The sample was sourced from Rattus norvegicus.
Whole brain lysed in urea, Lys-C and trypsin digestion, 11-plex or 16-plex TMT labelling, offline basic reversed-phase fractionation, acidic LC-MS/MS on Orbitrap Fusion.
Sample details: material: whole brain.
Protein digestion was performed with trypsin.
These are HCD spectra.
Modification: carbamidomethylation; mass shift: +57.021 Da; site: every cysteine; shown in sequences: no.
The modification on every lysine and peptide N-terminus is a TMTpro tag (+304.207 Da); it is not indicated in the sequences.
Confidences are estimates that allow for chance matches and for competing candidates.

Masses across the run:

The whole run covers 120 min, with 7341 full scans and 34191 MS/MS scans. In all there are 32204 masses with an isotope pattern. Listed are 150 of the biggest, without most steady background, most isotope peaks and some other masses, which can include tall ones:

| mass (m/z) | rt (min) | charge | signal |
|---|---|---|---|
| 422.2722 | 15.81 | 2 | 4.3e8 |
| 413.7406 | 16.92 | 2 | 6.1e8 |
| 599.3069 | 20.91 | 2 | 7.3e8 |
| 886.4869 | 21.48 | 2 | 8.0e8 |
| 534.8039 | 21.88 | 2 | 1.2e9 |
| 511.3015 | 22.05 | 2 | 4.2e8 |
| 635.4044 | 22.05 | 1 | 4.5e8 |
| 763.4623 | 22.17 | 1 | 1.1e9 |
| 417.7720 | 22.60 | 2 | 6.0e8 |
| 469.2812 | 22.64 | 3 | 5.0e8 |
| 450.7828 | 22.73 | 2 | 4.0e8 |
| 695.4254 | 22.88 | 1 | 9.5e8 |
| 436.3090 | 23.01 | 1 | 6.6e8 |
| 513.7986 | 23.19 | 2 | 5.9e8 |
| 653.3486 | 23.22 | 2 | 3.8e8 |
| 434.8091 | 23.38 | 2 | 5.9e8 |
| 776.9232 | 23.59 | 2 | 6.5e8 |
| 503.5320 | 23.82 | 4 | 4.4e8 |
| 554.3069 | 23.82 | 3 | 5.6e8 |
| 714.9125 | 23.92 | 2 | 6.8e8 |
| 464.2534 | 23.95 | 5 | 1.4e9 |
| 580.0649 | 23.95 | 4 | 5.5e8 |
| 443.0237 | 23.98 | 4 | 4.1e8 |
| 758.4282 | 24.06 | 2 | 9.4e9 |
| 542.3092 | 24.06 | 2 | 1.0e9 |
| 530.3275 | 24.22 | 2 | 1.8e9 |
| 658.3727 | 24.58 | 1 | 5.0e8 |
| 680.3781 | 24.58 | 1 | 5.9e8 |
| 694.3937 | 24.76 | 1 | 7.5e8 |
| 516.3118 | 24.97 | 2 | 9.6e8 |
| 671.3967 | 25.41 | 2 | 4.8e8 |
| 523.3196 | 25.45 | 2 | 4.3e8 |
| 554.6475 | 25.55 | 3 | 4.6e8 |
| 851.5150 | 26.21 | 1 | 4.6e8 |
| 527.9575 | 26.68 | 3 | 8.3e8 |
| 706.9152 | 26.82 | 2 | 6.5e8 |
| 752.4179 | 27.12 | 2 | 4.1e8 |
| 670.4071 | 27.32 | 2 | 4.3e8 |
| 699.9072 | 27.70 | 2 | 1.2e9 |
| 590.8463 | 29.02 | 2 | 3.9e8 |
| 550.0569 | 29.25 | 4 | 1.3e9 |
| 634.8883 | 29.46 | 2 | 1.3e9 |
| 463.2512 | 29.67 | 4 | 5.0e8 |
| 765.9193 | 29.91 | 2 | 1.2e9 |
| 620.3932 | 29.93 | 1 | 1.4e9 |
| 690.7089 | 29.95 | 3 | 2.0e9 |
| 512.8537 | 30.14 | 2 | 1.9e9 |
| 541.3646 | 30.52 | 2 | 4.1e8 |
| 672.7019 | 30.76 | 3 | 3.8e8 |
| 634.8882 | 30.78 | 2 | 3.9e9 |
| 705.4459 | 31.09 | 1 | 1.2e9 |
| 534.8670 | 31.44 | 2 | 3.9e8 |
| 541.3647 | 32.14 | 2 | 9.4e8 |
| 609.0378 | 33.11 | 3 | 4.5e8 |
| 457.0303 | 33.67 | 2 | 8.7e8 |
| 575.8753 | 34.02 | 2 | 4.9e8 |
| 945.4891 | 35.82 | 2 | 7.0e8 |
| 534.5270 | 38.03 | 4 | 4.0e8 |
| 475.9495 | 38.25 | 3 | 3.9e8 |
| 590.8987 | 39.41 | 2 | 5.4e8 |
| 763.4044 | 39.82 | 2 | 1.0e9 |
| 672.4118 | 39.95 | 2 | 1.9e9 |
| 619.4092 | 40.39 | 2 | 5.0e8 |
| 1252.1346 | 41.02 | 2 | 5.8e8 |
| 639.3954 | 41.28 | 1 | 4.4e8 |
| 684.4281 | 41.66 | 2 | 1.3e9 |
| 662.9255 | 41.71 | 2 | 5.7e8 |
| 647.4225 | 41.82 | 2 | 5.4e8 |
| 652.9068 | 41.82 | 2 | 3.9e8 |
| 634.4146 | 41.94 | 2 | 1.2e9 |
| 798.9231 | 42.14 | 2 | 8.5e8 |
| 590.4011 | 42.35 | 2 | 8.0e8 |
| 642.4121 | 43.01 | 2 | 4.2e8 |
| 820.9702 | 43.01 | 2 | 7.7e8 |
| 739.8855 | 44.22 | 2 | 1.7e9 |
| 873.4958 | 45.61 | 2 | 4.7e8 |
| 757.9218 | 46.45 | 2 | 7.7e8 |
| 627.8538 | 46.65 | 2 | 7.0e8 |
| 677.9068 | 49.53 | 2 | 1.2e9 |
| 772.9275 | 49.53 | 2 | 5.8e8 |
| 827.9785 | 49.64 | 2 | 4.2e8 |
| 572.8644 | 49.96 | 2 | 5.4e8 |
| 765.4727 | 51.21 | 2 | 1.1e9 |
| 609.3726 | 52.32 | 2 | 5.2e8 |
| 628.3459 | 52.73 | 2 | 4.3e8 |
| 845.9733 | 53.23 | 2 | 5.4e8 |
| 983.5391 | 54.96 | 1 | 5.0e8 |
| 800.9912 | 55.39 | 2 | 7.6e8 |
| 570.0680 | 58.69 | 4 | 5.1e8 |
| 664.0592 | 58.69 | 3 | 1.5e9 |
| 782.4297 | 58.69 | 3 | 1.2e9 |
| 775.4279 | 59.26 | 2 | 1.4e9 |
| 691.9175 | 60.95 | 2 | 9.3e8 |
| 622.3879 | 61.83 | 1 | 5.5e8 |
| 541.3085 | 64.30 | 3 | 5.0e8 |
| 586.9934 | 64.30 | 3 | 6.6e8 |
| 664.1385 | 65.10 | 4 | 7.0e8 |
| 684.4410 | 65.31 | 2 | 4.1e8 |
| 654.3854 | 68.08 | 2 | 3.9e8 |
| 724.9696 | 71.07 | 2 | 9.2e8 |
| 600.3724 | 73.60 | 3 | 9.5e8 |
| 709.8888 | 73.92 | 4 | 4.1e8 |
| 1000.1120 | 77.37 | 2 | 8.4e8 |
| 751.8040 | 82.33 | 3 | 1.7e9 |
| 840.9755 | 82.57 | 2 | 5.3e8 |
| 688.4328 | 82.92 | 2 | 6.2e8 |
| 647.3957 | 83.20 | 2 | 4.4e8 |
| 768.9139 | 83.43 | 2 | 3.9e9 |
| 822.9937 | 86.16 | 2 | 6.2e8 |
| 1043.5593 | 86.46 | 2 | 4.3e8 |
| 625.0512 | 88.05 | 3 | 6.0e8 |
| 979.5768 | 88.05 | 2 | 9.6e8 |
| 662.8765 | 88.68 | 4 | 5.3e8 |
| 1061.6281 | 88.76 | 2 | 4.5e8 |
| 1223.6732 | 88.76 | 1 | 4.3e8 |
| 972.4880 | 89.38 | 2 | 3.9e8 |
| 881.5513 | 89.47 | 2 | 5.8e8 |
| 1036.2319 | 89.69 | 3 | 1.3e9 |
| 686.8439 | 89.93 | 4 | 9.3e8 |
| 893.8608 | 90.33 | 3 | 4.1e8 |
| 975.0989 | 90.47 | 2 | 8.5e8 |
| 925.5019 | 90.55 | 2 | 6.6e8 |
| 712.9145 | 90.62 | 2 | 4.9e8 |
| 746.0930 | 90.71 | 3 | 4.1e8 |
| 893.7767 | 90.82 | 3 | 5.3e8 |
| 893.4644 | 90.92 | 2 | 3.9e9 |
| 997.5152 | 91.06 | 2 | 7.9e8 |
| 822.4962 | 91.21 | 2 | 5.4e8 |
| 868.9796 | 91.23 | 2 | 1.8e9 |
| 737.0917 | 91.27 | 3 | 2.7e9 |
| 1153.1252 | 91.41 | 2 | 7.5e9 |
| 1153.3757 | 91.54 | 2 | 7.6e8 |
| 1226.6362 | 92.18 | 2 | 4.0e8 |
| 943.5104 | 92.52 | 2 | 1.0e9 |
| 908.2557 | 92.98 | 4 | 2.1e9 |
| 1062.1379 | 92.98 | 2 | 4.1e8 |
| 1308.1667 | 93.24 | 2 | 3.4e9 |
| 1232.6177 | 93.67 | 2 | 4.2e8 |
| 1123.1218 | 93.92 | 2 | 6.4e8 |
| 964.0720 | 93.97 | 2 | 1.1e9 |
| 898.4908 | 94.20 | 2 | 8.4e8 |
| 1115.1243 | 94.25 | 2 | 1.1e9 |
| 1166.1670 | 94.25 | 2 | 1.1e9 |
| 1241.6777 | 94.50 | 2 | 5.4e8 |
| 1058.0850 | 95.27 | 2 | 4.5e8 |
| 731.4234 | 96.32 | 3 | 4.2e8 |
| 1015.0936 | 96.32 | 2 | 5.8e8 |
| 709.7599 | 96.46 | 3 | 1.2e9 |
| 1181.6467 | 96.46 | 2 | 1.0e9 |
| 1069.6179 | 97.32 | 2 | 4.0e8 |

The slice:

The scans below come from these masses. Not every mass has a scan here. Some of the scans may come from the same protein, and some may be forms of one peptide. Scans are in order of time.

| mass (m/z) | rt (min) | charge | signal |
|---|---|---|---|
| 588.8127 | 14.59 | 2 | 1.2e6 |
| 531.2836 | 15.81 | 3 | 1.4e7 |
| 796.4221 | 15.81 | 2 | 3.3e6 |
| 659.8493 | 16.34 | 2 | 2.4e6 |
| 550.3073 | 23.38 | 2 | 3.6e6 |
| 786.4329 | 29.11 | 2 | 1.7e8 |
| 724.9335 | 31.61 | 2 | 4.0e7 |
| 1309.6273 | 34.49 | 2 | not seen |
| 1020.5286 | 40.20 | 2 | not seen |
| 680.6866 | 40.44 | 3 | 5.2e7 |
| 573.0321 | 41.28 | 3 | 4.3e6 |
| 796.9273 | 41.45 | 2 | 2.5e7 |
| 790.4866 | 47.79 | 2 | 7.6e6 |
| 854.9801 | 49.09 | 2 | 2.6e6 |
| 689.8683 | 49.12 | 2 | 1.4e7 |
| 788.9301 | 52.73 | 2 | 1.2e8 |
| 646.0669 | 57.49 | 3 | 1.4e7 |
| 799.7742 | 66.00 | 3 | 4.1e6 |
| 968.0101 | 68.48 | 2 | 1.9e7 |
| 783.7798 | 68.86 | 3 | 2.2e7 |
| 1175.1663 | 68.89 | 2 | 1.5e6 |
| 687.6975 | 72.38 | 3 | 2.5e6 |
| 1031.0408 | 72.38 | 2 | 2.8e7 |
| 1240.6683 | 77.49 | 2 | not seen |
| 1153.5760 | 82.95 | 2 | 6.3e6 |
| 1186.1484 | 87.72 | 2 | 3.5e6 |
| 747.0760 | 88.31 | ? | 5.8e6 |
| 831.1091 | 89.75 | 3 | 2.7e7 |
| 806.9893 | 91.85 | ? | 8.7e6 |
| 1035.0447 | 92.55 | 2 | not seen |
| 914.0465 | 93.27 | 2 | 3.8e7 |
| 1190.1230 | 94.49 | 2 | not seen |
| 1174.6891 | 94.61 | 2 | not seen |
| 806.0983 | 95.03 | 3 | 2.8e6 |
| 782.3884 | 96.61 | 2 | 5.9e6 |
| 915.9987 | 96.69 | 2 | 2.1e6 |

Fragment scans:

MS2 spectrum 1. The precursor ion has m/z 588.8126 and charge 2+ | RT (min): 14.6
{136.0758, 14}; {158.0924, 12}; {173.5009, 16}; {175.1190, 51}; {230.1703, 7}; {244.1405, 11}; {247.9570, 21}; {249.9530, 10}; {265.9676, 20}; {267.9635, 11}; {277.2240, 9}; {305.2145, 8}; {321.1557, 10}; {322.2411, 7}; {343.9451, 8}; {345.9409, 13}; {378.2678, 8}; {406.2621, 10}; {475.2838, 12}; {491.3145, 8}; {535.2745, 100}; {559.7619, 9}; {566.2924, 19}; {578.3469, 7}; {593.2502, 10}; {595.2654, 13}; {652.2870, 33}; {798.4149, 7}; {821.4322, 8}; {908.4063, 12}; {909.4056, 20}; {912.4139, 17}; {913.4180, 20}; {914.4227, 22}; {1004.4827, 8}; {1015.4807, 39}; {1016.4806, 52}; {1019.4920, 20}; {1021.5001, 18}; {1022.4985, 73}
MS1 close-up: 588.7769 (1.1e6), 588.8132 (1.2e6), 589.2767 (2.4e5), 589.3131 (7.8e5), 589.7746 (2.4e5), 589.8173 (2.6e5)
Peak annotations: Y immonium 136.0758, y1-NH3 158.0924, y1 175.1190, intact tag 305.2145, y2-NH3 321.1557, b2 491.3145, b3 578.3469, b6-H2O 821.4322
Hits:
#1 SVSSSSYR	probable

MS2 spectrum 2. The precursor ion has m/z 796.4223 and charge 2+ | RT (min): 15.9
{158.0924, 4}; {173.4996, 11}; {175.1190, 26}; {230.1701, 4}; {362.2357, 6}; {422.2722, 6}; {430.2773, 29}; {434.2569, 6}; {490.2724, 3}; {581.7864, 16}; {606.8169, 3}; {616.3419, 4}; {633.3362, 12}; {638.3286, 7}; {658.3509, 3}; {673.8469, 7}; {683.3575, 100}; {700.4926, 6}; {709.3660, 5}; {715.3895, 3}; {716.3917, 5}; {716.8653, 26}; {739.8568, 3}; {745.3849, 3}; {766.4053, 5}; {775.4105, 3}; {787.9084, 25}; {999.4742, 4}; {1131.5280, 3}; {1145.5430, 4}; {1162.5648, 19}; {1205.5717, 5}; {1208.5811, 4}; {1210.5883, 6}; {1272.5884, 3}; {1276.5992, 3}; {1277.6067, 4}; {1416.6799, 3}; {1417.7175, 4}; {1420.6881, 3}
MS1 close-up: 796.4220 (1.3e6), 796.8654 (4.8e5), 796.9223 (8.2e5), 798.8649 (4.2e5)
Peak annotations: y1-NH3 158.0924, y1 175.1190, y4 430.2773, b7++ 581.7864, y6 616.3419, b8++ 638.3286, b9++ 673.8469, b10++ 709.3660, y7 745.3849, precursor-NH3++ 787.9084, y10 1131.5280, b7-NH3 1145.5430, b7 1162.5648, b10 1417.7175
Hits:
#1 REQEEADIAAR	secure

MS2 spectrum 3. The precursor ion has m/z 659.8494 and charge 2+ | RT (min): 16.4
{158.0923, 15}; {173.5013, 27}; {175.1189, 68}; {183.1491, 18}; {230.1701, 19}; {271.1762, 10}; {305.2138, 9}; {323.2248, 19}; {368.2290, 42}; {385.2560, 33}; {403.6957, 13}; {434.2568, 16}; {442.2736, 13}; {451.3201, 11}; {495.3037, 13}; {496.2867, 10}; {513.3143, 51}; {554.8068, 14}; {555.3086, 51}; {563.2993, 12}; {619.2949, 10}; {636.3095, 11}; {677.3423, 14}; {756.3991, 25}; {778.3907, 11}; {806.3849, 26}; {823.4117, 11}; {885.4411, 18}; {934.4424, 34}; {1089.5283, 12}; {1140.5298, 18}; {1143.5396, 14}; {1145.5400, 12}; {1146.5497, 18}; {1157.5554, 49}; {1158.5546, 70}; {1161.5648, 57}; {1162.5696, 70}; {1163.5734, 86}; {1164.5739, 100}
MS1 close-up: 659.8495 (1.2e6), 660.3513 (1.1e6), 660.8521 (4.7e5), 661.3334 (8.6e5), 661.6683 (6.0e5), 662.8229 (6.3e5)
Peak annotations: y1-NH3 158.0923, y1 175.1189, y2-NH3 271.1762, intact tag 305.2138, y3-NH3 368.2290, y3 385.2560, b1 434.2568, y4-H2O 495.3037, y4-NH3 496.2867, y4 513.3143, b2 563.2993, b3 677.3423, y6 756.3991, a4 778.3907, b4 806.3849, y7 885.4411, b5 934.4424
Hits:
#1 EENEQPLR	secure

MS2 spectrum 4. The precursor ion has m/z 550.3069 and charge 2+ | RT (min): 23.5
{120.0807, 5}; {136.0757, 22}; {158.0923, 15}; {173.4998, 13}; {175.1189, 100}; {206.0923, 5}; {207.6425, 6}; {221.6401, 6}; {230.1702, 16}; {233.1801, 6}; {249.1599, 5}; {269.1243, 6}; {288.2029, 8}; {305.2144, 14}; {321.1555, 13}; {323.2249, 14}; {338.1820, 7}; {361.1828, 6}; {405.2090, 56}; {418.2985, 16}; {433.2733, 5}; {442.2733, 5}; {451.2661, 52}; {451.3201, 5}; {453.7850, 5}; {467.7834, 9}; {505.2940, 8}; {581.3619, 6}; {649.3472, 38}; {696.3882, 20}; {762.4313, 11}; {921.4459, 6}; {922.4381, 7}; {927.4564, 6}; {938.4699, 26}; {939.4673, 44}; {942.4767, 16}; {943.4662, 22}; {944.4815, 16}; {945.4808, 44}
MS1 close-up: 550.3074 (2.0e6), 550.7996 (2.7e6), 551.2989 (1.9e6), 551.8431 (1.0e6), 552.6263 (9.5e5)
Peak annotations: Y immonium 136.0757, y1-NH3 158.0923, y1 175.1189, intact tag 305.2144, y2-NH3 321.1555, y2 338.1820, y6-NH3++ 361.1828, b2 433.2733, y3 451.2661, b4 649.3472, b5 762.4313
Hits:
#1 GATDLYR	uncertain

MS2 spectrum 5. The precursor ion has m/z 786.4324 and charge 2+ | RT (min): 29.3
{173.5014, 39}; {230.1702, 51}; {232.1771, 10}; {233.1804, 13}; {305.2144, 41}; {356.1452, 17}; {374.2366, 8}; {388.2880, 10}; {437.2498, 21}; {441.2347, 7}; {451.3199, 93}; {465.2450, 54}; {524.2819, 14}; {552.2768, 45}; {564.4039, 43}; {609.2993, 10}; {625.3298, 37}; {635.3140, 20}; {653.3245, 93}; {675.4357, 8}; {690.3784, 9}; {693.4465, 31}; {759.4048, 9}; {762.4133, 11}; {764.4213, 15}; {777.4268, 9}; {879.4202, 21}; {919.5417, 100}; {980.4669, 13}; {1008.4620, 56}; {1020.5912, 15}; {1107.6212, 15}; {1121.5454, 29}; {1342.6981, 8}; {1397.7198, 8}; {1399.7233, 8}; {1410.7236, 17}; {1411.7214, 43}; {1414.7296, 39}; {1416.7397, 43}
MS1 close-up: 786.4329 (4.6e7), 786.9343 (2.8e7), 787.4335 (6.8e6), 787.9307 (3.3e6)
Peak annotations: intact tag 305.2144, internal PEE 356.1452, a1 437.2498, y1 451.3199, b1 465.2450, a2 524.2819, b2 552.2768, y2 564.4039, a3 625.3298, b3-H2O 635.3140, b3 653.3245, y3-H2O 675.4357, y3 693.4465, precursor-H2O++ 777.4268, b5 879.4202, y5 919.5417, a6 980.4669, b6 1008.4620, y6 1020.5912, y7 1107.6212, b7 1121.5454
Hits:
#1 CSTPEEIK	secure

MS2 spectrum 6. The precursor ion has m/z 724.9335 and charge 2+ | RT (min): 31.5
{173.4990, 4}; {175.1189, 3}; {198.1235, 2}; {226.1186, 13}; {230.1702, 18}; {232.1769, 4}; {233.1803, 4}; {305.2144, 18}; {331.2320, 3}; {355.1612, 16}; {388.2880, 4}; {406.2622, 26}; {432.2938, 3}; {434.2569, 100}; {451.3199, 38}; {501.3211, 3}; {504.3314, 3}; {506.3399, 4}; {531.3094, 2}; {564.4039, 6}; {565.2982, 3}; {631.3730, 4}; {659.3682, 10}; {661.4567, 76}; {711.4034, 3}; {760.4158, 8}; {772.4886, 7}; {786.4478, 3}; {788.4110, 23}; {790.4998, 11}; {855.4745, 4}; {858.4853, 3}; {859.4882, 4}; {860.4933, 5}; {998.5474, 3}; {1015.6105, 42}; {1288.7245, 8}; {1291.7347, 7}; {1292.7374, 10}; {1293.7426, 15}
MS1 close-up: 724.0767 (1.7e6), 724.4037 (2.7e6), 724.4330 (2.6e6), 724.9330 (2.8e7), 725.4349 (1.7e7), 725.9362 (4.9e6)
Peak annotations: internal PQ-CO 198.1235, internal PQ 226.1186, intact tag 305.2144, internal PQE 355.1612, a1 406.2622, b1 434.2569, y1 451.3199, b2 531.3094, y2 564.4039, internal PQEPL 565.2982, a3 631.3730, b3 659.3682, y3 661.4567, a4 760.4158, y4-H2O 772.4886, b4 788.4110, y4 790.4998, b6 998.5474, y6 1015.6105
Hits:
#1 EPQEPLK	secure

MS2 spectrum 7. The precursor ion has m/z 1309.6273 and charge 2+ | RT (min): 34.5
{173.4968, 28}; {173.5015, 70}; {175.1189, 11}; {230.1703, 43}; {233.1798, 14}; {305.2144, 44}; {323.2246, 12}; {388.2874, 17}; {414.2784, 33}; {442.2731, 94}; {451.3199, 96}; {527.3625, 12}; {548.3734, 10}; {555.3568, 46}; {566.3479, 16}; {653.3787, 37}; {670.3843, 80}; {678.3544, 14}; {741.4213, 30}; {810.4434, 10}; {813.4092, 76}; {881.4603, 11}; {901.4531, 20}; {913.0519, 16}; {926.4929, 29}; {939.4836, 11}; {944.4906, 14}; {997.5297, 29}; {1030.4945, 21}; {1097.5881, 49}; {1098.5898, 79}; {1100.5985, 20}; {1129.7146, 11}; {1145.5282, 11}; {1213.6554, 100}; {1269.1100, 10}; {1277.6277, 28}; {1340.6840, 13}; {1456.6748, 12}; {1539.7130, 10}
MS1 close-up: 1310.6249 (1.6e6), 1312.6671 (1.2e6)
Peak annotations: intact tag 305.2144, a1 414.2784, b1 442.2731, y1 451.3199, a2 527.3625, b2 555.3568, y2 566.3479, y3 653.3787, b3 670.3843, b4 741.4213, y4 813.4092, b5 901.4531, y5 926.4929, y6 997.5297, b6 1030.4945, precursor-CH4SO++ 1277.6277, y10 1340.6840, b11-CH4SO 1456.6748
Hits:
#1 HLDACETM(ox)GNATAICSDK	secure

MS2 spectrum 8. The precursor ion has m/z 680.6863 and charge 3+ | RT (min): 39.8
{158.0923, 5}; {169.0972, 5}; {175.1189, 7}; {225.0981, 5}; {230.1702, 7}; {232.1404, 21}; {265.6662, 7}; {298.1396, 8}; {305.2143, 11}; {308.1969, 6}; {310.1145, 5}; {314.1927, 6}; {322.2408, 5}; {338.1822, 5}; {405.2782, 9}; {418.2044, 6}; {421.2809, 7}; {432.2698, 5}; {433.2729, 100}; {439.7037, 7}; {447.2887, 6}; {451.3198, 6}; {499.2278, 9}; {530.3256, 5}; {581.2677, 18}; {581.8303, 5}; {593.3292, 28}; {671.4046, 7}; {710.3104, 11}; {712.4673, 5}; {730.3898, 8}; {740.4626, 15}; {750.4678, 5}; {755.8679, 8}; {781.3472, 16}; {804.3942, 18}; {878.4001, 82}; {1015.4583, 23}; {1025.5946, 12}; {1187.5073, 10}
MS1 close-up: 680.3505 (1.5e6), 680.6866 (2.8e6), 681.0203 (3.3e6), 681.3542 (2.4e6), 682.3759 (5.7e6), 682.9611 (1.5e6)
Peak annotations: y1-NH3 158.0923, internal PA 169.0972, y1 175.1189, y2 232.1404, internal PAE 298.1396, intact tag 305.2143, internal PPL 308.1969, internal GDH 310.1145, a1 405.2782, y4 418.2044, internal PPLL 421.2809, b1 433.2729, y8++ 439.7037, y9-H2O++ 499.2278, b2 530.3256, y5 581.2677, b8++ 581.8303, internal PPLLGD 593.3292, y6 710.3104, a4 712.4673, b11++ 730.3898, b4 740.4626, y14++ 755.8679, y7 781.3472, y15++ 804.3942, y8 878.4001, y9 1015.4583, b7 1025.5946, y11 1187.5073
Hits:
#1 QPPLLGDHPAEYGEGR	secure

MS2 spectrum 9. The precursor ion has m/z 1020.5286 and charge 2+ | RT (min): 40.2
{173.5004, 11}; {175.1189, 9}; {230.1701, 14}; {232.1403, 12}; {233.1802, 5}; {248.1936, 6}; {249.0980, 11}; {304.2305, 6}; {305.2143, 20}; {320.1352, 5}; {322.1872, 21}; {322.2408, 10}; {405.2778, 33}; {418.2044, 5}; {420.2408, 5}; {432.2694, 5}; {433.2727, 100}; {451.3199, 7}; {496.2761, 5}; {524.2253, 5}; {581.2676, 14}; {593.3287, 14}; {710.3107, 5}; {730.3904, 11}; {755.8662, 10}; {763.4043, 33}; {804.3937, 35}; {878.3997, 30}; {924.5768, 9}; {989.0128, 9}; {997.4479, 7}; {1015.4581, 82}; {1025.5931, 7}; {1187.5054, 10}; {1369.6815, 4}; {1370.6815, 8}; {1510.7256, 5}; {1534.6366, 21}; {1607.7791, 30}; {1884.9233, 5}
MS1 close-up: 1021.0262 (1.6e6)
The same neutral mass as scan 8, at another charge and at about the same time. Shared peaks include that scan's y4, y5, y6, y8, y9, y11, y14++ and y15++.
Peak annotations: y1 175.1189, y2 232.1403, intact tag 305.2143, a1 405.2778, y4 418.2044, b1 433.2727, internal PLLGD 496.2761, y5 581.2676, internal PPLLGD 593.3287, y6 710.3107, b11++ 730.3904, y14++ 755.8662, y15++ 804.3937, y8 878.3997, y9-H2O 997.4479, y9 1015.4581, b7 1025.5931, y11 1187.5054, y14 1510.7256, y15 1607.7791
Hits:
#1 QPPLLGDHPAEYGEGR	secure

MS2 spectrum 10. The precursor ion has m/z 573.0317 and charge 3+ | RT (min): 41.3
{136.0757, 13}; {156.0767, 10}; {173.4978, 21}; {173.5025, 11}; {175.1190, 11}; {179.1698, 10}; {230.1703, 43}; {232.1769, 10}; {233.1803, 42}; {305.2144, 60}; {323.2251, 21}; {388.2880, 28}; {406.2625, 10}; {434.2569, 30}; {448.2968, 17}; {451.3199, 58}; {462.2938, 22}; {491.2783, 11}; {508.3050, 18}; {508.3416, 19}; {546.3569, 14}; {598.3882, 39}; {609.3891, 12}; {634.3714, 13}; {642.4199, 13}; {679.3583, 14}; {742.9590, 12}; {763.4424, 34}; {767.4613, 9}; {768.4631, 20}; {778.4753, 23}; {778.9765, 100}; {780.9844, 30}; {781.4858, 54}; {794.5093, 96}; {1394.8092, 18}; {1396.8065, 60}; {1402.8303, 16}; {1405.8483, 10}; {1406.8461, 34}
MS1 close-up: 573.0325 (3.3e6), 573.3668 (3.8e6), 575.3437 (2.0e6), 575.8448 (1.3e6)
Peak annotations: intact tag 305.2144, a1 406.2625, b1 434.2569, y1 451.3199, b3++ 462.2938, b2 491.2783, y2 598.3882, y6++ 642.4199, y4 794.5093
Hits:
#1 EGKPVFK	secure

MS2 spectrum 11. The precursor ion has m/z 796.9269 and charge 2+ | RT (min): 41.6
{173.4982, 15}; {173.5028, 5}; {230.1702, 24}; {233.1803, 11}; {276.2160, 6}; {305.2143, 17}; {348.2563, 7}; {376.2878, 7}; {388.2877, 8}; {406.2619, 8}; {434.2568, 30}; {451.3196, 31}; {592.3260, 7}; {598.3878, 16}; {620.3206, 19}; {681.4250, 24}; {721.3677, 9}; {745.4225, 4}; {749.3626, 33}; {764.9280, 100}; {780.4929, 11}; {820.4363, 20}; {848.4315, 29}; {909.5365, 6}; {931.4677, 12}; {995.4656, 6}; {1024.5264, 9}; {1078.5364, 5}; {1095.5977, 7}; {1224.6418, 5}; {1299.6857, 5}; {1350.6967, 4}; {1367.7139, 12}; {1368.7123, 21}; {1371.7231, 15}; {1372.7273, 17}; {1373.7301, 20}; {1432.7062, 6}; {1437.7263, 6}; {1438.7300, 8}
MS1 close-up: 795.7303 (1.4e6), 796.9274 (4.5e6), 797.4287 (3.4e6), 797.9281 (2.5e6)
Peak annotations: intact tag 305.2143, a1 406.2619, b1 434.2568, y1 451.3196, a3 592.3260, y2 598.3878, b3 620.3206, y3-CH4SO 681.4250, a4 721.3677, y3 745.4225, b4 749.3626, precursor-CH4SO++ 764.9280, y4-CH4SO 780.4929, a5 820.4363, b5 848.4315, y5-CH4SO 909.5365, b6-CH4SO 931.4677, b6 995.4656, b7-CH4SO 1078.5364, y7-CH4SO 1095.5977
Hits:
#1 EGEEVM(ox)FK	secure

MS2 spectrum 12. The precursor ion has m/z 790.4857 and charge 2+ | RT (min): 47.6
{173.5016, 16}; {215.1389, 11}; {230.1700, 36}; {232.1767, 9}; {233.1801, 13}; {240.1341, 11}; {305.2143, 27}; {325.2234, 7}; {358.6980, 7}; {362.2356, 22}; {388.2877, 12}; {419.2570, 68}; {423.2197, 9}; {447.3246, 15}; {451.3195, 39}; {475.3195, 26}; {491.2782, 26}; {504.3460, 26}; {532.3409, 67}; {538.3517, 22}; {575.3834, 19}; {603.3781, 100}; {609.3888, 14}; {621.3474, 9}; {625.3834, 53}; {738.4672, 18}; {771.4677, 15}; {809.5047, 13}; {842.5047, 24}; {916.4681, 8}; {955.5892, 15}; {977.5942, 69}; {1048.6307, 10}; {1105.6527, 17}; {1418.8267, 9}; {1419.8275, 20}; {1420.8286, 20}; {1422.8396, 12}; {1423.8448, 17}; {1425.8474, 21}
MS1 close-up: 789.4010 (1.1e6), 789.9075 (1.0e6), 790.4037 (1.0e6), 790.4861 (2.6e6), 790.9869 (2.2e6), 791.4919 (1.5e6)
Peak annotations: internal APA 240.1341, intact tag 305.2143, b1 419.2570, y1 451.3195, a2 504.3460, b2 532.3409, y2 538.3517, a3 575.3834, b3 603.3781, y3 625.3834, y4 738.4672, b5 771.4677, y5 809.5047, b6 842.5047, b7 955.5892, y7 977.5942, y8 1048.6307
Hits:
#1 NLAPAAISSK	secure

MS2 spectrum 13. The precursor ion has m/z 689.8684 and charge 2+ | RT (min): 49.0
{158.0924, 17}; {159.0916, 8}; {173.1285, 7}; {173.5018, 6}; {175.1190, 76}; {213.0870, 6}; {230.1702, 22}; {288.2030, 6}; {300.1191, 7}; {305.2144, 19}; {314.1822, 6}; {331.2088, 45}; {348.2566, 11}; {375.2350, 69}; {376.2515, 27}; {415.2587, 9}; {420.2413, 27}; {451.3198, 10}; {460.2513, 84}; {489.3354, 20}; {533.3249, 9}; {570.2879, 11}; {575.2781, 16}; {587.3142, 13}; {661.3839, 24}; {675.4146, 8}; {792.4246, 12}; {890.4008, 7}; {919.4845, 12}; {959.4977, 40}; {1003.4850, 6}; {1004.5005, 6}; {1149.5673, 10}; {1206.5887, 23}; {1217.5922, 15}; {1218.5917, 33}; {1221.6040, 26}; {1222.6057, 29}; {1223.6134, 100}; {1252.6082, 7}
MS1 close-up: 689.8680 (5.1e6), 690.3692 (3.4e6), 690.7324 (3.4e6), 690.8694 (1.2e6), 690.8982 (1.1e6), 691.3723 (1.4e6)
Peak annotations: y1-NH3 158.0924, W immonium 159.0916, y1 175.1190, intact tag 305.2144, y3-NH3 314.1822, y3 331.2088, a1 348.2566, b1 376.2515, y4 460.2513, b2 489.3354, y5 575.2781, b3 675.4146, y7 890.4008, b5 919.4845, y8 1003.4850
Hits:
#1 ALWEDEGVR	secure

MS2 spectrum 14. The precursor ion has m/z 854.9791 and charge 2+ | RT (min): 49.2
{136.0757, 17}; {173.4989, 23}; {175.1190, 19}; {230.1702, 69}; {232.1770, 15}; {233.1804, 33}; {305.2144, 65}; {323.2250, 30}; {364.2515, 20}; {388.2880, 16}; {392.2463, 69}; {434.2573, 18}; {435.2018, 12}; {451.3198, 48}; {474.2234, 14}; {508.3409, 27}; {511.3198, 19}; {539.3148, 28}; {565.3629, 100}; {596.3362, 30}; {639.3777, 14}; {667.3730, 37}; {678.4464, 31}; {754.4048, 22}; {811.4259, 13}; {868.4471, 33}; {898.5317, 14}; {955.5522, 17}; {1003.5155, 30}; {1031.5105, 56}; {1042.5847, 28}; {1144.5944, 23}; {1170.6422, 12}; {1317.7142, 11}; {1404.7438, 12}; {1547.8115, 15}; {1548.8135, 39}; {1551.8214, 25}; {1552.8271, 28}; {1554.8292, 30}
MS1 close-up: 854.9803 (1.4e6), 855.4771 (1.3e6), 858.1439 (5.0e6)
Peak annotations: Y immonium 136.0757, intact tag 305.2144, a1 364.2515, b1 392.2463, y1 451.3198, y2 508.3409, a2 511.3198, b2 539.3148, y3 565.3629, b3 596.3362, a4 639.3777, b4 667.3730, y4 678.4464, b5 754.4048, b6 811.4259, b7 868.4471, y6 898.5317, y7 955.5522, a8 1003.5155, b8 1031.5105, y8 1042.5847, b9 1144.5944, y10 1170.6422, y11 1317.7142
Hits:
#1 SFGASGGYIGGK	secure

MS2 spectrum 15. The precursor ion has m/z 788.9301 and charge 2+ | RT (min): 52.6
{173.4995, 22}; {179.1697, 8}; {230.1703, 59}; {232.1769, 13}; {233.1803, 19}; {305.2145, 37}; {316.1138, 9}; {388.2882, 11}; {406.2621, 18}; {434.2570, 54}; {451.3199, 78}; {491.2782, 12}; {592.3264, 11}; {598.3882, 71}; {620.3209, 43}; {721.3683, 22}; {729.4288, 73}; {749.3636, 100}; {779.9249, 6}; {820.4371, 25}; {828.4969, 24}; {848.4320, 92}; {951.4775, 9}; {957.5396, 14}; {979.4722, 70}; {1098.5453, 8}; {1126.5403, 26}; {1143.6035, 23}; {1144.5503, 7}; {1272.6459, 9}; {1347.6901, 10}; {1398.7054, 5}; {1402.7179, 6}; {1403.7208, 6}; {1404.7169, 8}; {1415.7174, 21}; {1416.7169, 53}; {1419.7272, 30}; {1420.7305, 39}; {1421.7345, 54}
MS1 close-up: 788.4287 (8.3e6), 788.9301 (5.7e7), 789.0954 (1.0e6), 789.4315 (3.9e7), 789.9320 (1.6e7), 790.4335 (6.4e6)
Compared with scan 11, this peptide measures about 15.99 Da lighter. Recurring here: that scan's b1, b3, b4, b5, y1 and y2. Moved by the same mass: scan 11's b6 to 979.4722, y3 to 729.4288.
Peak annotations: intact tag 305.2145, internal GEE 316.1138, a1 406.2621, b1 434.2570, y1 451.3199, b2 491.2782, a3 592.3264, y2 598.3882, b3 620.3209, a4 721.3683, y3 729.4288, b4 749.3636, precursor-H2O++ 779.9249, a5 820.4371, y4 828.4969, b5 848.4320, a6 951.4775, y5 957.5396, b6 979.4722, a7 1098.5453, b7 1126.5403, y7 1143.6035
Hits:
#1 EGEEVMFK	secure

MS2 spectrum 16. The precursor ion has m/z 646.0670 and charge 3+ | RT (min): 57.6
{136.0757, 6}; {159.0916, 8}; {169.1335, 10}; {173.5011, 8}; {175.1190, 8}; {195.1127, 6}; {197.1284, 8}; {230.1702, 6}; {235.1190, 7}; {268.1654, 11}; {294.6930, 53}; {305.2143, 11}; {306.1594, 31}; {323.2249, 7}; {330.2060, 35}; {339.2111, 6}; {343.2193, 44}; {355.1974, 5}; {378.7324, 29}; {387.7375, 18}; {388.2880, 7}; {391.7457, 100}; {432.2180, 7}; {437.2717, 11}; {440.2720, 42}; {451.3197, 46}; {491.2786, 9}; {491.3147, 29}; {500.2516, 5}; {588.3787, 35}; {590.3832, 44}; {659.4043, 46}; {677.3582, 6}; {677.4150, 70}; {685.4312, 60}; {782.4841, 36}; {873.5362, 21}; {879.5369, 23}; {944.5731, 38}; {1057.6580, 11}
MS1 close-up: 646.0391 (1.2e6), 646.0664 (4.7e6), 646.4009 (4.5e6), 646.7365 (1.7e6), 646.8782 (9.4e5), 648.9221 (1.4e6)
Peak annotations: internal PV-CO 169.1335, internal PP 195.1127, internal PV 197.1284, internal PH 235.1190, internal PVA 268.1654, y2++ 294.6930, intact tag 305.2143, y3++ 343.2193, internal SPVA 355.1974, y4++ 391.7457, y5++ 440.2720, y1 451.3197, b2 491.3147, y2 588.3787, b3 590.3832, b4-H2O 659.4043, b4 677.4150, y3 685.4312, y4 782.4841, b6 873.5362, y5 879.5369, b7 944.5731, b8 1057.6580
Hits:
#1 SVVSPVALPPPHK	secure

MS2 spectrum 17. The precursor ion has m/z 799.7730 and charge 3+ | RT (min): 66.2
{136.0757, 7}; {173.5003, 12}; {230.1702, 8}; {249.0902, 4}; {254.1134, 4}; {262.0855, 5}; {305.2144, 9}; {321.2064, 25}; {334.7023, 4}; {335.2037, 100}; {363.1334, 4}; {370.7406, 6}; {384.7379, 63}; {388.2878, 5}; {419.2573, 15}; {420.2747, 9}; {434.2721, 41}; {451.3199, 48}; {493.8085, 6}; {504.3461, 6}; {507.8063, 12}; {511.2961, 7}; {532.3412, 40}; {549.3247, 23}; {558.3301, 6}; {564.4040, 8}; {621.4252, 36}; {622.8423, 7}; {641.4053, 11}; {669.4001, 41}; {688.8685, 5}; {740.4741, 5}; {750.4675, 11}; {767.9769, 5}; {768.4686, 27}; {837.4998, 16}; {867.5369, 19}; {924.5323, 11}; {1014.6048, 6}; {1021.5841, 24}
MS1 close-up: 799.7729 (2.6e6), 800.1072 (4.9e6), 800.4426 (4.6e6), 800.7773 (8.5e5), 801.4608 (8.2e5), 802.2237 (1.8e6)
Peak annotations: internal TM(ox) 249.0902, internal M(ox)N 262.0855, intact tag 305.2144, b3++ 335.2037, internal TM(ox)N 363.1334, b4++ 384.7379, b1 419.2573, b5++ 434.2721, y1 451.3199, a2 504.3461, b6++ 507.8063, y7++ 511.2961, b2 532.3412, b7-H2O++ 549.3247, b7++ 558.3301, y2 564.4040, y3 621.4252, b8-H2O++ 622.8423, a3 641.4053, b3 669.4001, b9++ 688.8685, a4 740.4741, y4 750.4675, b4 768.4686, y5 837.4998, b5 867.5369, y6 924.5323, b6 1014.6048, y7 1021.5841
Hits:
#1 NLHVVFTM(ox)NPSSEGLK	secure

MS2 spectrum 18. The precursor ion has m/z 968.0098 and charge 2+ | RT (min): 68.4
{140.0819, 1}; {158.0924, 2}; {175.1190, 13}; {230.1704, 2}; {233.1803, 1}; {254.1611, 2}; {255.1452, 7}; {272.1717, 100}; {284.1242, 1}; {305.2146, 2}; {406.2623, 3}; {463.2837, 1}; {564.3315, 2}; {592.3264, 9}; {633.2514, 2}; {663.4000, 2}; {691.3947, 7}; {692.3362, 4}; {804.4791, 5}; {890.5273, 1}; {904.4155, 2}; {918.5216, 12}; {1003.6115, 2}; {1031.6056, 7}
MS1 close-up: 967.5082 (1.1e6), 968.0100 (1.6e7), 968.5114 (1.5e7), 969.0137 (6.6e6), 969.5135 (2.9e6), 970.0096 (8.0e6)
Peak annotations: y1-NH3 158.0924, y1 175.1190, y2-H2O 254.1611, y2-NH3 255.1452, y2 272.1717, internal PDA 284.1242, intact tag 305.2146, b1 406.2623, b2 463.2837, a3 564.3315, b3 592.3264, internal PDAYAD 633.2514, a4 663.4000, b4 691.3947, y6 692.3362, b5 804.4791, a6 890.5273, y8 904.4155, b6 918.5216, a7 1003.6115, b7 1031.6056
Hits:
#1 TGEVLNIPDAYADPR	secure

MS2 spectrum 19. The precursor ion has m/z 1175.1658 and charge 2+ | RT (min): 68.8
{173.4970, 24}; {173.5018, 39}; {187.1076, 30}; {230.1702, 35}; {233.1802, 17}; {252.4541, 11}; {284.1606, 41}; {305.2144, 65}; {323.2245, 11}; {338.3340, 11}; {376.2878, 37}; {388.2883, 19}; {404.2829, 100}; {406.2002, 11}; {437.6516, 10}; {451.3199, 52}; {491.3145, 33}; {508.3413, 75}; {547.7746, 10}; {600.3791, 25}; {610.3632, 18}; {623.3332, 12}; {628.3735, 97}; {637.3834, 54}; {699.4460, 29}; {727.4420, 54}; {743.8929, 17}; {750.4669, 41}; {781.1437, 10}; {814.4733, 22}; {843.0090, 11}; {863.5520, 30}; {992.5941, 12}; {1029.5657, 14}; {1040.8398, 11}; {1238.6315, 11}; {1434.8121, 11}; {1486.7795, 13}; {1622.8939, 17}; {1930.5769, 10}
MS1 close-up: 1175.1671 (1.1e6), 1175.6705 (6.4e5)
Peak annotations: internal VS 187.1076, intact tag 305.2144, a1 376.2878, b1 404.2829, y1 451.3199, b2 491.3145, y2 508.3413, a3 600.3791, b3-H2O 610.3632, b3 628.3735, y3 637.3834, a4 699.4460, b4 727.4420, b13++ 743.8929, y4 750.4669, b5 814.4733, y5 863.5520, y6 992.5941, b8 1029.5657, y12 1434.8121, b13 1486.7795, y14 1622.8939
Hits:
#1 VSHVSTGGGASLELLEGK	secure

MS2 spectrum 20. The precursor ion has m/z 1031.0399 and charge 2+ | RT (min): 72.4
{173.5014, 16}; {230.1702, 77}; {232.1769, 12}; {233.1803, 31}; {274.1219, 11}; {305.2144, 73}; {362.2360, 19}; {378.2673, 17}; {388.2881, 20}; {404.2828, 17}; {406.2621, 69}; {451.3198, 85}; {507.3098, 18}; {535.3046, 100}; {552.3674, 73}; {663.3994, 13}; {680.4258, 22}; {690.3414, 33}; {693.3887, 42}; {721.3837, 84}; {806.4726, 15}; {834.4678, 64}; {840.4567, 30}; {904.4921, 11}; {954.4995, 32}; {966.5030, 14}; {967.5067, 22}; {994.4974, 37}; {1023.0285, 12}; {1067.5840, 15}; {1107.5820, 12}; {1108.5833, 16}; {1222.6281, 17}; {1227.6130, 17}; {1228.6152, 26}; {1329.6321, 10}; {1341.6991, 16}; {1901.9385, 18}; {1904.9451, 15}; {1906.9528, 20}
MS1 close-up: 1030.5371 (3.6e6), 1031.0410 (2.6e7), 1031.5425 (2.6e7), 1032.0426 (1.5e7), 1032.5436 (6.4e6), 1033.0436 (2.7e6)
Peak annotations: internal LC 274.1219, intact tag 305.2144, a1 378.2673, b1 406.2621, y1 451.3198, a2 507.3098, b2 535.3046, y2 552.3674, y3-NH3 663.3994, y3 680.4258, a3 693.3887, b3 721.3837, a4 806.4726, b4 834.4678, y4 840.4567, y5 954.4995, a5 966.5030, b5 994.4974, y6 1067.5840, b6 1107.5820, b6 isotope 1108.5833, y7 1227.6130
Hits:
#1 TEWLCLNCQTK	secure

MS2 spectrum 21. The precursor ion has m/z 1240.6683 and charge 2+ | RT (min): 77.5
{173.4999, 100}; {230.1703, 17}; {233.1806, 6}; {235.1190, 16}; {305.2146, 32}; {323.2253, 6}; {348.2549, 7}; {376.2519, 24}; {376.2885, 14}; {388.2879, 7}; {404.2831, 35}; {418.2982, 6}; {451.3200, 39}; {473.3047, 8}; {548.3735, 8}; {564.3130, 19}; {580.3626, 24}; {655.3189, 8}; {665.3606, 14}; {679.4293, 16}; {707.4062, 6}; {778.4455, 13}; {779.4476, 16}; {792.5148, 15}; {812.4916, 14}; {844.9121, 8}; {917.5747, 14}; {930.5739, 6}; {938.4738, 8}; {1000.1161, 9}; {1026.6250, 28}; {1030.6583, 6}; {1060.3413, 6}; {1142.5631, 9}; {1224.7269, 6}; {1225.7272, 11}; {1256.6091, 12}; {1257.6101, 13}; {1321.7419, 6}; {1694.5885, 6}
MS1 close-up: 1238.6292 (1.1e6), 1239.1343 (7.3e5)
Peak annotations: internal PH 235.1190, intact tag 305.2146, a1 376.2885, b1 404.2831, y1 451.3200, b2 564.3130, y2 580.3626, b3 665.3606, y3 679.4293, b4 778.4455, y4 792.5148, b12++ 844.9121, b5 938.4738, y6 1026.6250, b7 1142.5631, y8 1224.7269, b8 1256.6091, b8 isotope 1257.6101, y9-NH3 1321.7419
Hits:
#1 VCTLCGFNPTPHLVEK	secure

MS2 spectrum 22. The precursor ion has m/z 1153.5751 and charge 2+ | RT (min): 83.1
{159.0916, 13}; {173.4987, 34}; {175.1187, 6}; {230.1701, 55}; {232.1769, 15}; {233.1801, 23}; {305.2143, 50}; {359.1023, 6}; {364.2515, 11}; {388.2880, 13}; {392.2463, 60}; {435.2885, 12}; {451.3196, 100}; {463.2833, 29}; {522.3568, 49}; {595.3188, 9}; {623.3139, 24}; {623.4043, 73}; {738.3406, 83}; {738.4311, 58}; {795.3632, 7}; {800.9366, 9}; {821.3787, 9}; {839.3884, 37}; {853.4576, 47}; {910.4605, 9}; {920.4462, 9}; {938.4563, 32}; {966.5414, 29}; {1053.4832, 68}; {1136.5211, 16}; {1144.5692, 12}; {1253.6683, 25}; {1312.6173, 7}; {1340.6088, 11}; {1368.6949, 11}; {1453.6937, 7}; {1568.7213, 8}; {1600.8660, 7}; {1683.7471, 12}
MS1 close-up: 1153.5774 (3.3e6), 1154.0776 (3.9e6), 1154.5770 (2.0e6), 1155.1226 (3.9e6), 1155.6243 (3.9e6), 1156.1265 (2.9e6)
Peak annotations: W immonium 159.0916, intact tag 305.2143, a1 364.2515, b1 392.2463, a2 435.2885, y1 451.3196, b2 463.2833, y2 522.3568, a3 595.3188, b3 623.3139, y3 623.4043, b4 738.3406, y4 738.4311, b5-H2O 821.3787, b5 839.3884, y5 853.4576, a6 910.4605, b6-H2O 920.4462, b6 938.4563, y6 966.5414, b7 1053.4832, b8-H2O 1136.5211, precursor-H2O++ 1144.5692, y8 1253.6683, a9 1312.6173, b9 1340.6088, y9 1368.6949, b10 1453.6937, b11 1568.7213, b12 1683.7471
Hits:
#1 SACDTVDTWLDDTAK	secure

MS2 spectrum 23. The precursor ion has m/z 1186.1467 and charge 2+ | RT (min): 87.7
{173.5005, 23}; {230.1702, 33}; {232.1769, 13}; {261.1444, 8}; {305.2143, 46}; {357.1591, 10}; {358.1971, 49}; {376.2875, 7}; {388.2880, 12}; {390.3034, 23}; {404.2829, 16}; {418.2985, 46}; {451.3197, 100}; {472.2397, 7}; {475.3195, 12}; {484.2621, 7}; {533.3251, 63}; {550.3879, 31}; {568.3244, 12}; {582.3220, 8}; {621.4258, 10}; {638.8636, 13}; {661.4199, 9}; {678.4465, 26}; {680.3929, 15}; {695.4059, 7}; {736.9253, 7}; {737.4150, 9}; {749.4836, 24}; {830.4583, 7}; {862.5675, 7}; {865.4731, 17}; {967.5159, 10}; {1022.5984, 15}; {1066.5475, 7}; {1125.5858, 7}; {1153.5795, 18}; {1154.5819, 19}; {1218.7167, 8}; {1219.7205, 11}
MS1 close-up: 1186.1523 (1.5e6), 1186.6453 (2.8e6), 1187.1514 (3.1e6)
Peak annotations: intact tag 305.2143, internal PVC 357.1591, a1 390.3034, b1 418.2985, y1 451.3197, b2 533.3251, y2 550.3879, y3-NH3 661.4199, y3 678.4465, b3 680.3929, b4 737.4150, y4 749.4836, y5 862.5675, b5 865.4731, y6 1022.5984, b8 1066.5475, a9 1125.5858, b9 1153.5795, b9 isotope 1154.5819, y8 1218.7167, y8 isotope 1219.7205
Hits:
#1 LDFGQGSGSPVCLAQVK	secure

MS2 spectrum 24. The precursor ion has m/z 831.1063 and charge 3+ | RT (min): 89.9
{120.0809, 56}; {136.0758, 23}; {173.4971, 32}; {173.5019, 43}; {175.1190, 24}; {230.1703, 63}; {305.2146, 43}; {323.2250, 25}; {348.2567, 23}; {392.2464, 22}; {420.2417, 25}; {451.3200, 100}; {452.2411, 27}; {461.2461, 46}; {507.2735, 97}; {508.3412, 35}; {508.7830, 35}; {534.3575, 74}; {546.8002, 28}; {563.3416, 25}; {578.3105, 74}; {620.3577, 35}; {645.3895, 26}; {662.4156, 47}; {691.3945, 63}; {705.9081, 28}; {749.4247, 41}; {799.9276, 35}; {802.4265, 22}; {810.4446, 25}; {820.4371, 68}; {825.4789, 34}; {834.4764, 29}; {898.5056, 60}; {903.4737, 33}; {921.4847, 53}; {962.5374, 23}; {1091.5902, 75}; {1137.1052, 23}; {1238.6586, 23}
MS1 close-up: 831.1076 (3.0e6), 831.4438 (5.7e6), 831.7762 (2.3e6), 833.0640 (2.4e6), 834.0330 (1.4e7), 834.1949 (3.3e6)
Peak annotations: F immonium 120.0809, Y immonium 136.0758, intact tag 305.2146, b1 392.2464, y1 451.3200, b2 507.2735, y2-CH4SO 534.3575, b3 578.3105, y3-CH4SO 662.4156, b4 691.3945, b5-H2O 802.4265, b5 820.4371, y4-CH4SO 825.4789, b6-H2O 903.4737, b6 921.4847, y5-CH4SO 962.5374, b8 1091.5902, b9 1238.6586
Hits:
#1 SDALETLGFLNHYQM(ox)K	secure

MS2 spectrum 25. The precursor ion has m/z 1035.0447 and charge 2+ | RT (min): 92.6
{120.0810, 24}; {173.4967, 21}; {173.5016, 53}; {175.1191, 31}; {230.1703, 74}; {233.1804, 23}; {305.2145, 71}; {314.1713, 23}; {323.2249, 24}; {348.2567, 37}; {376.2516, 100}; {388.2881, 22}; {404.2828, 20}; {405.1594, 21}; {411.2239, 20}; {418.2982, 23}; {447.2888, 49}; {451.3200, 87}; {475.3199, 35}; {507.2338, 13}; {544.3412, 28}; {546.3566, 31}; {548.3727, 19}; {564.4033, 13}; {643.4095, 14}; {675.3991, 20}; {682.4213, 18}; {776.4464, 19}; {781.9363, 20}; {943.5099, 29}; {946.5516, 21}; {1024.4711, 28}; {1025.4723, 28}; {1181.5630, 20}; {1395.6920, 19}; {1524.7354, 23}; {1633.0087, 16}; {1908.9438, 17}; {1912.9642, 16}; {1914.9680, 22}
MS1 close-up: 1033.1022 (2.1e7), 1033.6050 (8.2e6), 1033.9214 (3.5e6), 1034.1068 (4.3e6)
Peak annotations: F immonium 120.0810, y1 175.1191, intact tag 305.2145, a1 348.2567, b1 376.2516, internal PCF 405.1594, b2 447.2888, y5 507.2338, b3 546.3566, b4 675.3991, b5 776.4464, b7 946.5516, y9 1024.4711, y9 isotope 1025.4723
Hits:
#1 AAVETLGVPCFLGGMSR	secure

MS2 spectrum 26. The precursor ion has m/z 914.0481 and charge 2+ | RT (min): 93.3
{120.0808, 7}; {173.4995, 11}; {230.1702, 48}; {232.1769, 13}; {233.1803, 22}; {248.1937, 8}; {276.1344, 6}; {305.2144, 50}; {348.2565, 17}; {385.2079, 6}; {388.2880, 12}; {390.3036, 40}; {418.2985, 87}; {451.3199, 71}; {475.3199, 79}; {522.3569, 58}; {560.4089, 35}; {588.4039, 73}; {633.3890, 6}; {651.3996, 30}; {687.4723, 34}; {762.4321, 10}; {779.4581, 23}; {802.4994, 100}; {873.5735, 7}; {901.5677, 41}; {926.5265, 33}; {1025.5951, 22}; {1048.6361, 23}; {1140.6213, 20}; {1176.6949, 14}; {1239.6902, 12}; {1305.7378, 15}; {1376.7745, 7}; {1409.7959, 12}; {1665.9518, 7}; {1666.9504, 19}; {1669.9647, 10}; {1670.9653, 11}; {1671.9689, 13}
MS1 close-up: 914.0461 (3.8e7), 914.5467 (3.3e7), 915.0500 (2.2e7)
Peak annotations: F immonium 120.0808, internal FQ 276.1344, intact tag 305.2144, internal GIVD 385.2079, a1 390.3036, b1 418.2985, y1 451.3199, b2 475.3199, y2 522.3569, a3 560.4089, b3 588.4039, y3-H2O 633.3890, y3 651.3996, b4 687.4723, y4-NH3 762.4321, y4 779.4581, b5 802.4994, a6 873.5735, b6 901.5677, y5 926.5265, y6 1025.5951, b7 1048.6361, y7 1140.6213, b8 1176.6949, y8 1239.6902, b9 1305.7378, b10 1376.7745, y10 1409.7959
Hits:
#1 LGIVDVFQEAK	secure

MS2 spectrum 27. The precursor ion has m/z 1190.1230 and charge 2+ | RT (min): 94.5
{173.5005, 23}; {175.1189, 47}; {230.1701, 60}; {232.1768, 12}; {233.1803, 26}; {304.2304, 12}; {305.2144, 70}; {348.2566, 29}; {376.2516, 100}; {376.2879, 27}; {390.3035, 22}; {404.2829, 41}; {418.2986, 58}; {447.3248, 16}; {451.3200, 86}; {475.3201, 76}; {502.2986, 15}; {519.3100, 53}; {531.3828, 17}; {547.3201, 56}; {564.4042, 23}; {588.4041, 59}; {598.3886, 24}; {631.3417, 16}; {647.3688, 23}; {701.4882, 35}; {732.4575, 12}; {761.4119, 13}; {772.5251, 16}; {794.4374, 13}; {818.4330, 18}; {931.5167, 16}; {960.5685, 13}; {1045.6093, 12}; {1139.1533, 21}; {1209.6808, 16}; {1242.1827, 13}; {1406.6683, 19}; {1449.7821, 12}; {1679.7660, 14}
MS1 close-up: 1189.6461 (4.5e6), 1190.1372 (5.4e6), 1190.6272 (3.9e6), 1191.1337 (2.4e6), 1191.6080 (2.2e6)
Peak annotations: y1 175.1189, intact tag 305.2144, a1 348.2566, b1 376.2516, a2 447.3248, b2 475.3201, y4 502.2986, b3 588.4041, y5 631.3417, b4 701.4882, b5 772.5251
Hits:
#1 AVLLASDAEACTLEEVVER	secure

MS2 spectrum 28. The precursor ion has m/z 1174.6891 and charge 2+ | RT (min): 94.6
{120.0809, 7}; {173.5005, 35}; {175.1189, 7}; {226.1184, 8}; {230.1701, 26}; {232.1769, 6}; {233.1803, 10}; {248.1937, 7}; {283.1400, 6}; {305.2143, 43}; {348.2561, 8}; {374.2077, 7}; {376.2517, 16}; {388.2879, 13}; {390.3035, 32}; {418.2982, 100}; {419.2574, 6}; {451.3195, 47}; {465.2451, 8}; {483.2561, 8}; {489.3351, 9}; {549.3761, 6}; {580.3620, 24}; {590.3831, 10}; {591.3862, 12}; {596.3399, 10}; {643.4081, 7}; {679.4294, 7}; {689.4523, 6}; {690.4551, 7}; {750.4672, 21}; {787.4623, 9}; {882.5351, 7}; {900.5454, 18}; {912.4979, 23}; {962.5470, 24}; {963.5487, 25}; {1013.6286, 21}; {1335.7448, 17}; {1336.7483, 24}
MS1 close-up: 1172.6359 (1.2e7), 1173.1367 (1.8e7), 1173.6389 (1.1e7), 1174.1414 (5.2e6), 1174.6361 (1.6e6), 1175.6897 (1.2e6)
Peak annotations: internal PQ 226.1184, internal PQG 283.1400, intact tag 305.2143, internal IPY 374.2077, a1 390.3035, b1 418.2982, y1 451.3195, internal PQGSL 483.2561, y2 580.3620, internal PQGSLI 596.3399, b3 643.4081, y3 679.4294, y4 750.4672, b5 787.4623, b6-H2O 882.5351, b6 900.5454, y6 962.5470, y6 isotope 963.5487, b7 1013.6286, y9 1335.7448, y9 isotope 1336.7483
Hits:
#1 LPQGSLIPYLPDAVEK	secure

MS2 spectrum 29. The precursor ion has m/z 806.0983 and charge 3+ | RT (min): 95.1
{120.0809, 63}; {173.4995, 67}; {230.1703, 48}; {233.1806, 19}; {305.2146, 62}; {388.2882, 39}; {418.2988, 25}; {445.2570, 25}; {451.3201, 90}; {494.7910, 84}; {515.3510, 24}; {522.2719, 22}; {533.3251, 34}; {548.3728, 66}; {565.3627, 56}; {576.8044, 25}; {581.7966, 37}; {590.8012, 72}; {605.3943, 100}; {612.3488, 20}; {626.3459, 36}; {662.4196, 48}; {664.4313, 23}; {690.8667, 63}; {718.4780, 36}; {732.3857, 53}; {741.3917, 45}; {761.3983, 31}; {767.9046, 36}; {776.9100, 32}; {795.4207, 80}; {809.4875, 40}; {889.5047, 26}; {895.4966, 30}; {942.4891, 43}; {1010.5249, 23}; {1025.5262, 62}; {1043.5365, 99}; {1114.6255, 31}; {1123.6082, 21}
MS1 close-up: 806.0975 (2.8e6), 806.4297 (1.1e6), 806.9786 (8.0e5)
Peak annotations: F immonium 120.0809, intact tag 305.2146, b1 418.2988, y1 451.3201, b2 533.3251, y2 565.3627, b7-H2O++ 581.7966, b7++ 590.8012, y3 664.4313, b10++ 761.3983, b4 795.4207, y5 895.4966, b5 942.4891, y6 1010.5249, b6-H2O 1025.5262, b6 1043.5365, y7 1123.6082
Hits:
#1 IDFDFTHLIDACVNK	secure

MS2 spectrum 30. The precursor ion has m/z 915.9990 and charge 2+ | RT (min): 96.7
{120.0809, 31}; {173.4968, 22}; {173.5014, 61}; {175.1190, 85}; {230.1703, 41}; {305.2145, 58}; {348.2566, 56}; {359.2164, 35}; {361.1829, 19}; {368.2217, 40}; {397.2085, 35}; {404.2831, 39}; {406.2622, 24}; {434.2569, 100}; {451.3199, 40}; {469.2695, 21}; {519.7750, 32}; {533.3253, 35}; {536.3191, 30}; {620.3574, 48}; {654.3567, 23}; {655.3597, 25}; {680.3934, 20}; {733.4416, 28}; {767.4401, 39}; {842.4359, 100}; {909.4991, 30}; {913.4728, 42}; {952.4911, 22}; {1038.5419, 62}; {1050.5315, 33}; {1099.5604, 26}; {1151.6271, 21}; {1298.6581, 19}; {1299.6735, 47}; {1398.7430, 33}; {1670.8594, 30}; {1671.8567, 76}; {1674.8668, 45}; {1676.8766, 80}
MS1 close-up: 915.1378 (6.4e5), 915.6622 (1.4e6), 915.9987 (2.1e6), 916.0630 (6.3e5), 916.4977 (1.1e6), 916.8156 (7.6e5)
Peak annotations: F immonium 120.0809, y1 175.1190, intact tag 305.2145, a1 406.2622, b1 434.2569, b2 533.3253, y4 536.3191, b3 620.3574, b4 733.4416
Hits:
#1 EVSIFGAASELFTR	probable

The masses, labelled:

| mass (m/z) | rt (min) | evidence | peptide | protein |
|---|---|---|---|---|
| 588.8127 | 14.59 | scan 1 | SVSSSSYR | Vim |
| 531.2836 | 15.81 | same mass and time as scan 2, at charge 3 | REQEEADIAAR | Sorbs1 |
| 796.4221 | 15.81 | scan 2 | REQEEADIAAR | Sorbs1 |
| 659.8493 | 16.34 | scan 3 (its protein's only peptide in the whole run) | EENEQPLR | Sos2 (rests on one peptide) |
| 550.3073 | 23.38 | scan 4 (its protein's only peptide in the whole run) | GATDLYR (only a guess) | Hs2st1, if the peptide is right (rests on one peptide) |
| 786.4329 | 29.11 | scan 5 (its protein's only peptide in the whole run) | CSTPEEIK | Dstn (rests on one peptide) |
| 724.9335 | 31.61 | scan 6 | EPQEPLK | Bsn |
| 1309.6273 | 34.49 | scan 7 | HLDACETM(ox)GNATAICSDK | Atp2b2 (or a close relative) |
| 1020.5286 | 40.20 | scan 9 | QPPLLGDHPAEYGEGR | Hnrnpl |
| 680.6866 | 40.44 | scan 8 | QPPLLGDHPAEYGEGR | Hnrnpl |
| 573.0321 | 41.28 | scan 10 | EGKPVFK | Pde10a |
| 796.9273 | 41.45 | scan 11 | EGEEVM(ox)FK | Dync1h1 |
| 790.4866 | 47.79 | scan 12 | NLAPAAISSK | Bsn |
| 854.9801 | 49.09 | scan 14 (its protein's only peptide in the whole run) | SFGASGGYIGGK | Sptlc2 (rests on one peptide) |
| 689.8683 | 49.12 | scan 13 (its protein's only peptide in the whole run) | ALWEDEGVR | Gnas (rests on one peptide) |
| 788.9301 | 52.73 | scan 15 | EGEEVMFK | Dync1h1 |
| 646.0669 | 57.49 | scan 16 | SVVSPVALPPPHK | Sorbs1 |
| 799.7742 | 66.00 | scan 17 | NLHVVFTM(ox)NPSSEGLK | Dync1h1 |
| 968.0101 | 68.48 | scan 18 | TGEVLNIPDAYADPR | Pde10a |
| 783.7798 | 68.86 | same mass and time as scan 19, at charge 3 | VSHVSTGGGASLELLEGK | Pgk1 |
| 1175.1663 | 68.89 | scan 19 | VSHVSTGGGASLELLEGK | Pgk1 |
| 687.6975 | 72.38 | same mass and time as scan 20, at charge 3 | TEWLCLNCQTK | Bsn |
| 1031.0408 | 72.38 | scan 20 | TEWLCLNCQTK | Bsn |
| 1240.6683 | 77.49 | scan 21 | VCTLCGFNPTPHLVEK | Bsn |
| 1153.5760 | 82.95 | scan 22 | SACDTVDTWLDDTAK | Dync1h1 |
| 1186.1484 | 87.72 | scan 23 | LDFGQGSGSPVCLAQVK | Bsn |
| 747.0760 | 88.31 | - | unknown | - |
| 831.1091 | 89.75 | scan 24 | SDALETLGFLNHYQM(ox)K | Hnrnpl |
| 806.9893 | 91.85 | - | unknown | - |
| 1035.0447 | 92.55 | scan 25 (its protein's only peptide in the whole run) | AAVETLGVPCFLGGMSR | Ilvbl (rests on one peptide) |
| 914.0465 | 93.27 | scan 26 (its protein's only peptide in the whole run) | LGIVDVFQEAK | Serpinb9 (rests on one peptide) |
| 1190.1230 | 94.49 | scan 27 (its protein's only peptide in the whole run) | AVLLASDAEACTLEEVVER | Inf2 (rests on one peptide) |
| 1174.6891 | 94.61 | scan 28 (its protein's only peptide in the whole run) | LPQGSLIPYLPDAVEK | FAD synthase (A6J6F7) (rests on one peptide) |
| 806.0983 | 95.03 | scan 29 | IDFDFTHLIDACVNK | Diaph2 |
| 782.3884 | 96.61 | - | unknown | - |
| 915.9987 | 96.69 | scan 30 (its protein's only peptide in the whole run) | EVSIFGAASELFTR | Hmgcl (rests on one peptide) |

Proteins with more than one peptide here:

- Scans 2 and 16: 2 peptides of Sorbin and SH3 domain containing 1 (Sorbs1, A0ABK0LDC1). These scans cover residues 1067-1077 and 1366-1378 of its 1623 residues.
- Scans 6, 12, 20, 21 and 23: 5 peptides of Protein bassoon (Bsn, O88778). These scans cover residues 489-515, 1345-1351, 1752-1768 and 3342-3351 of its 3938 residues.
- Scans 8, 9 and 24: 2 peptides of Heterogeneous nuclear ribonucleoprotein L (Hnrnpl, F1LQ48). These scans cover residues 303-318 and 587-602 of its 623 residues.
- Scans 10 and 18: 2 peptides of cAMP and cAMP-inhibited cGMP 3',5'-cyclic phosphodiesterase 10A (Pde10a, Q9QYJ6). These scans cover residues 321-327 and 347-361 of its 794 residues.
- Scans 11, 15, 17 and 22: 3 peptides of Cytoplasmic dynein 1 heavy chain 1 (Dync1h1, P38650). These scans cover residues 1678-1685, 3059-3074 and 4212-4226 of its 4644 residues.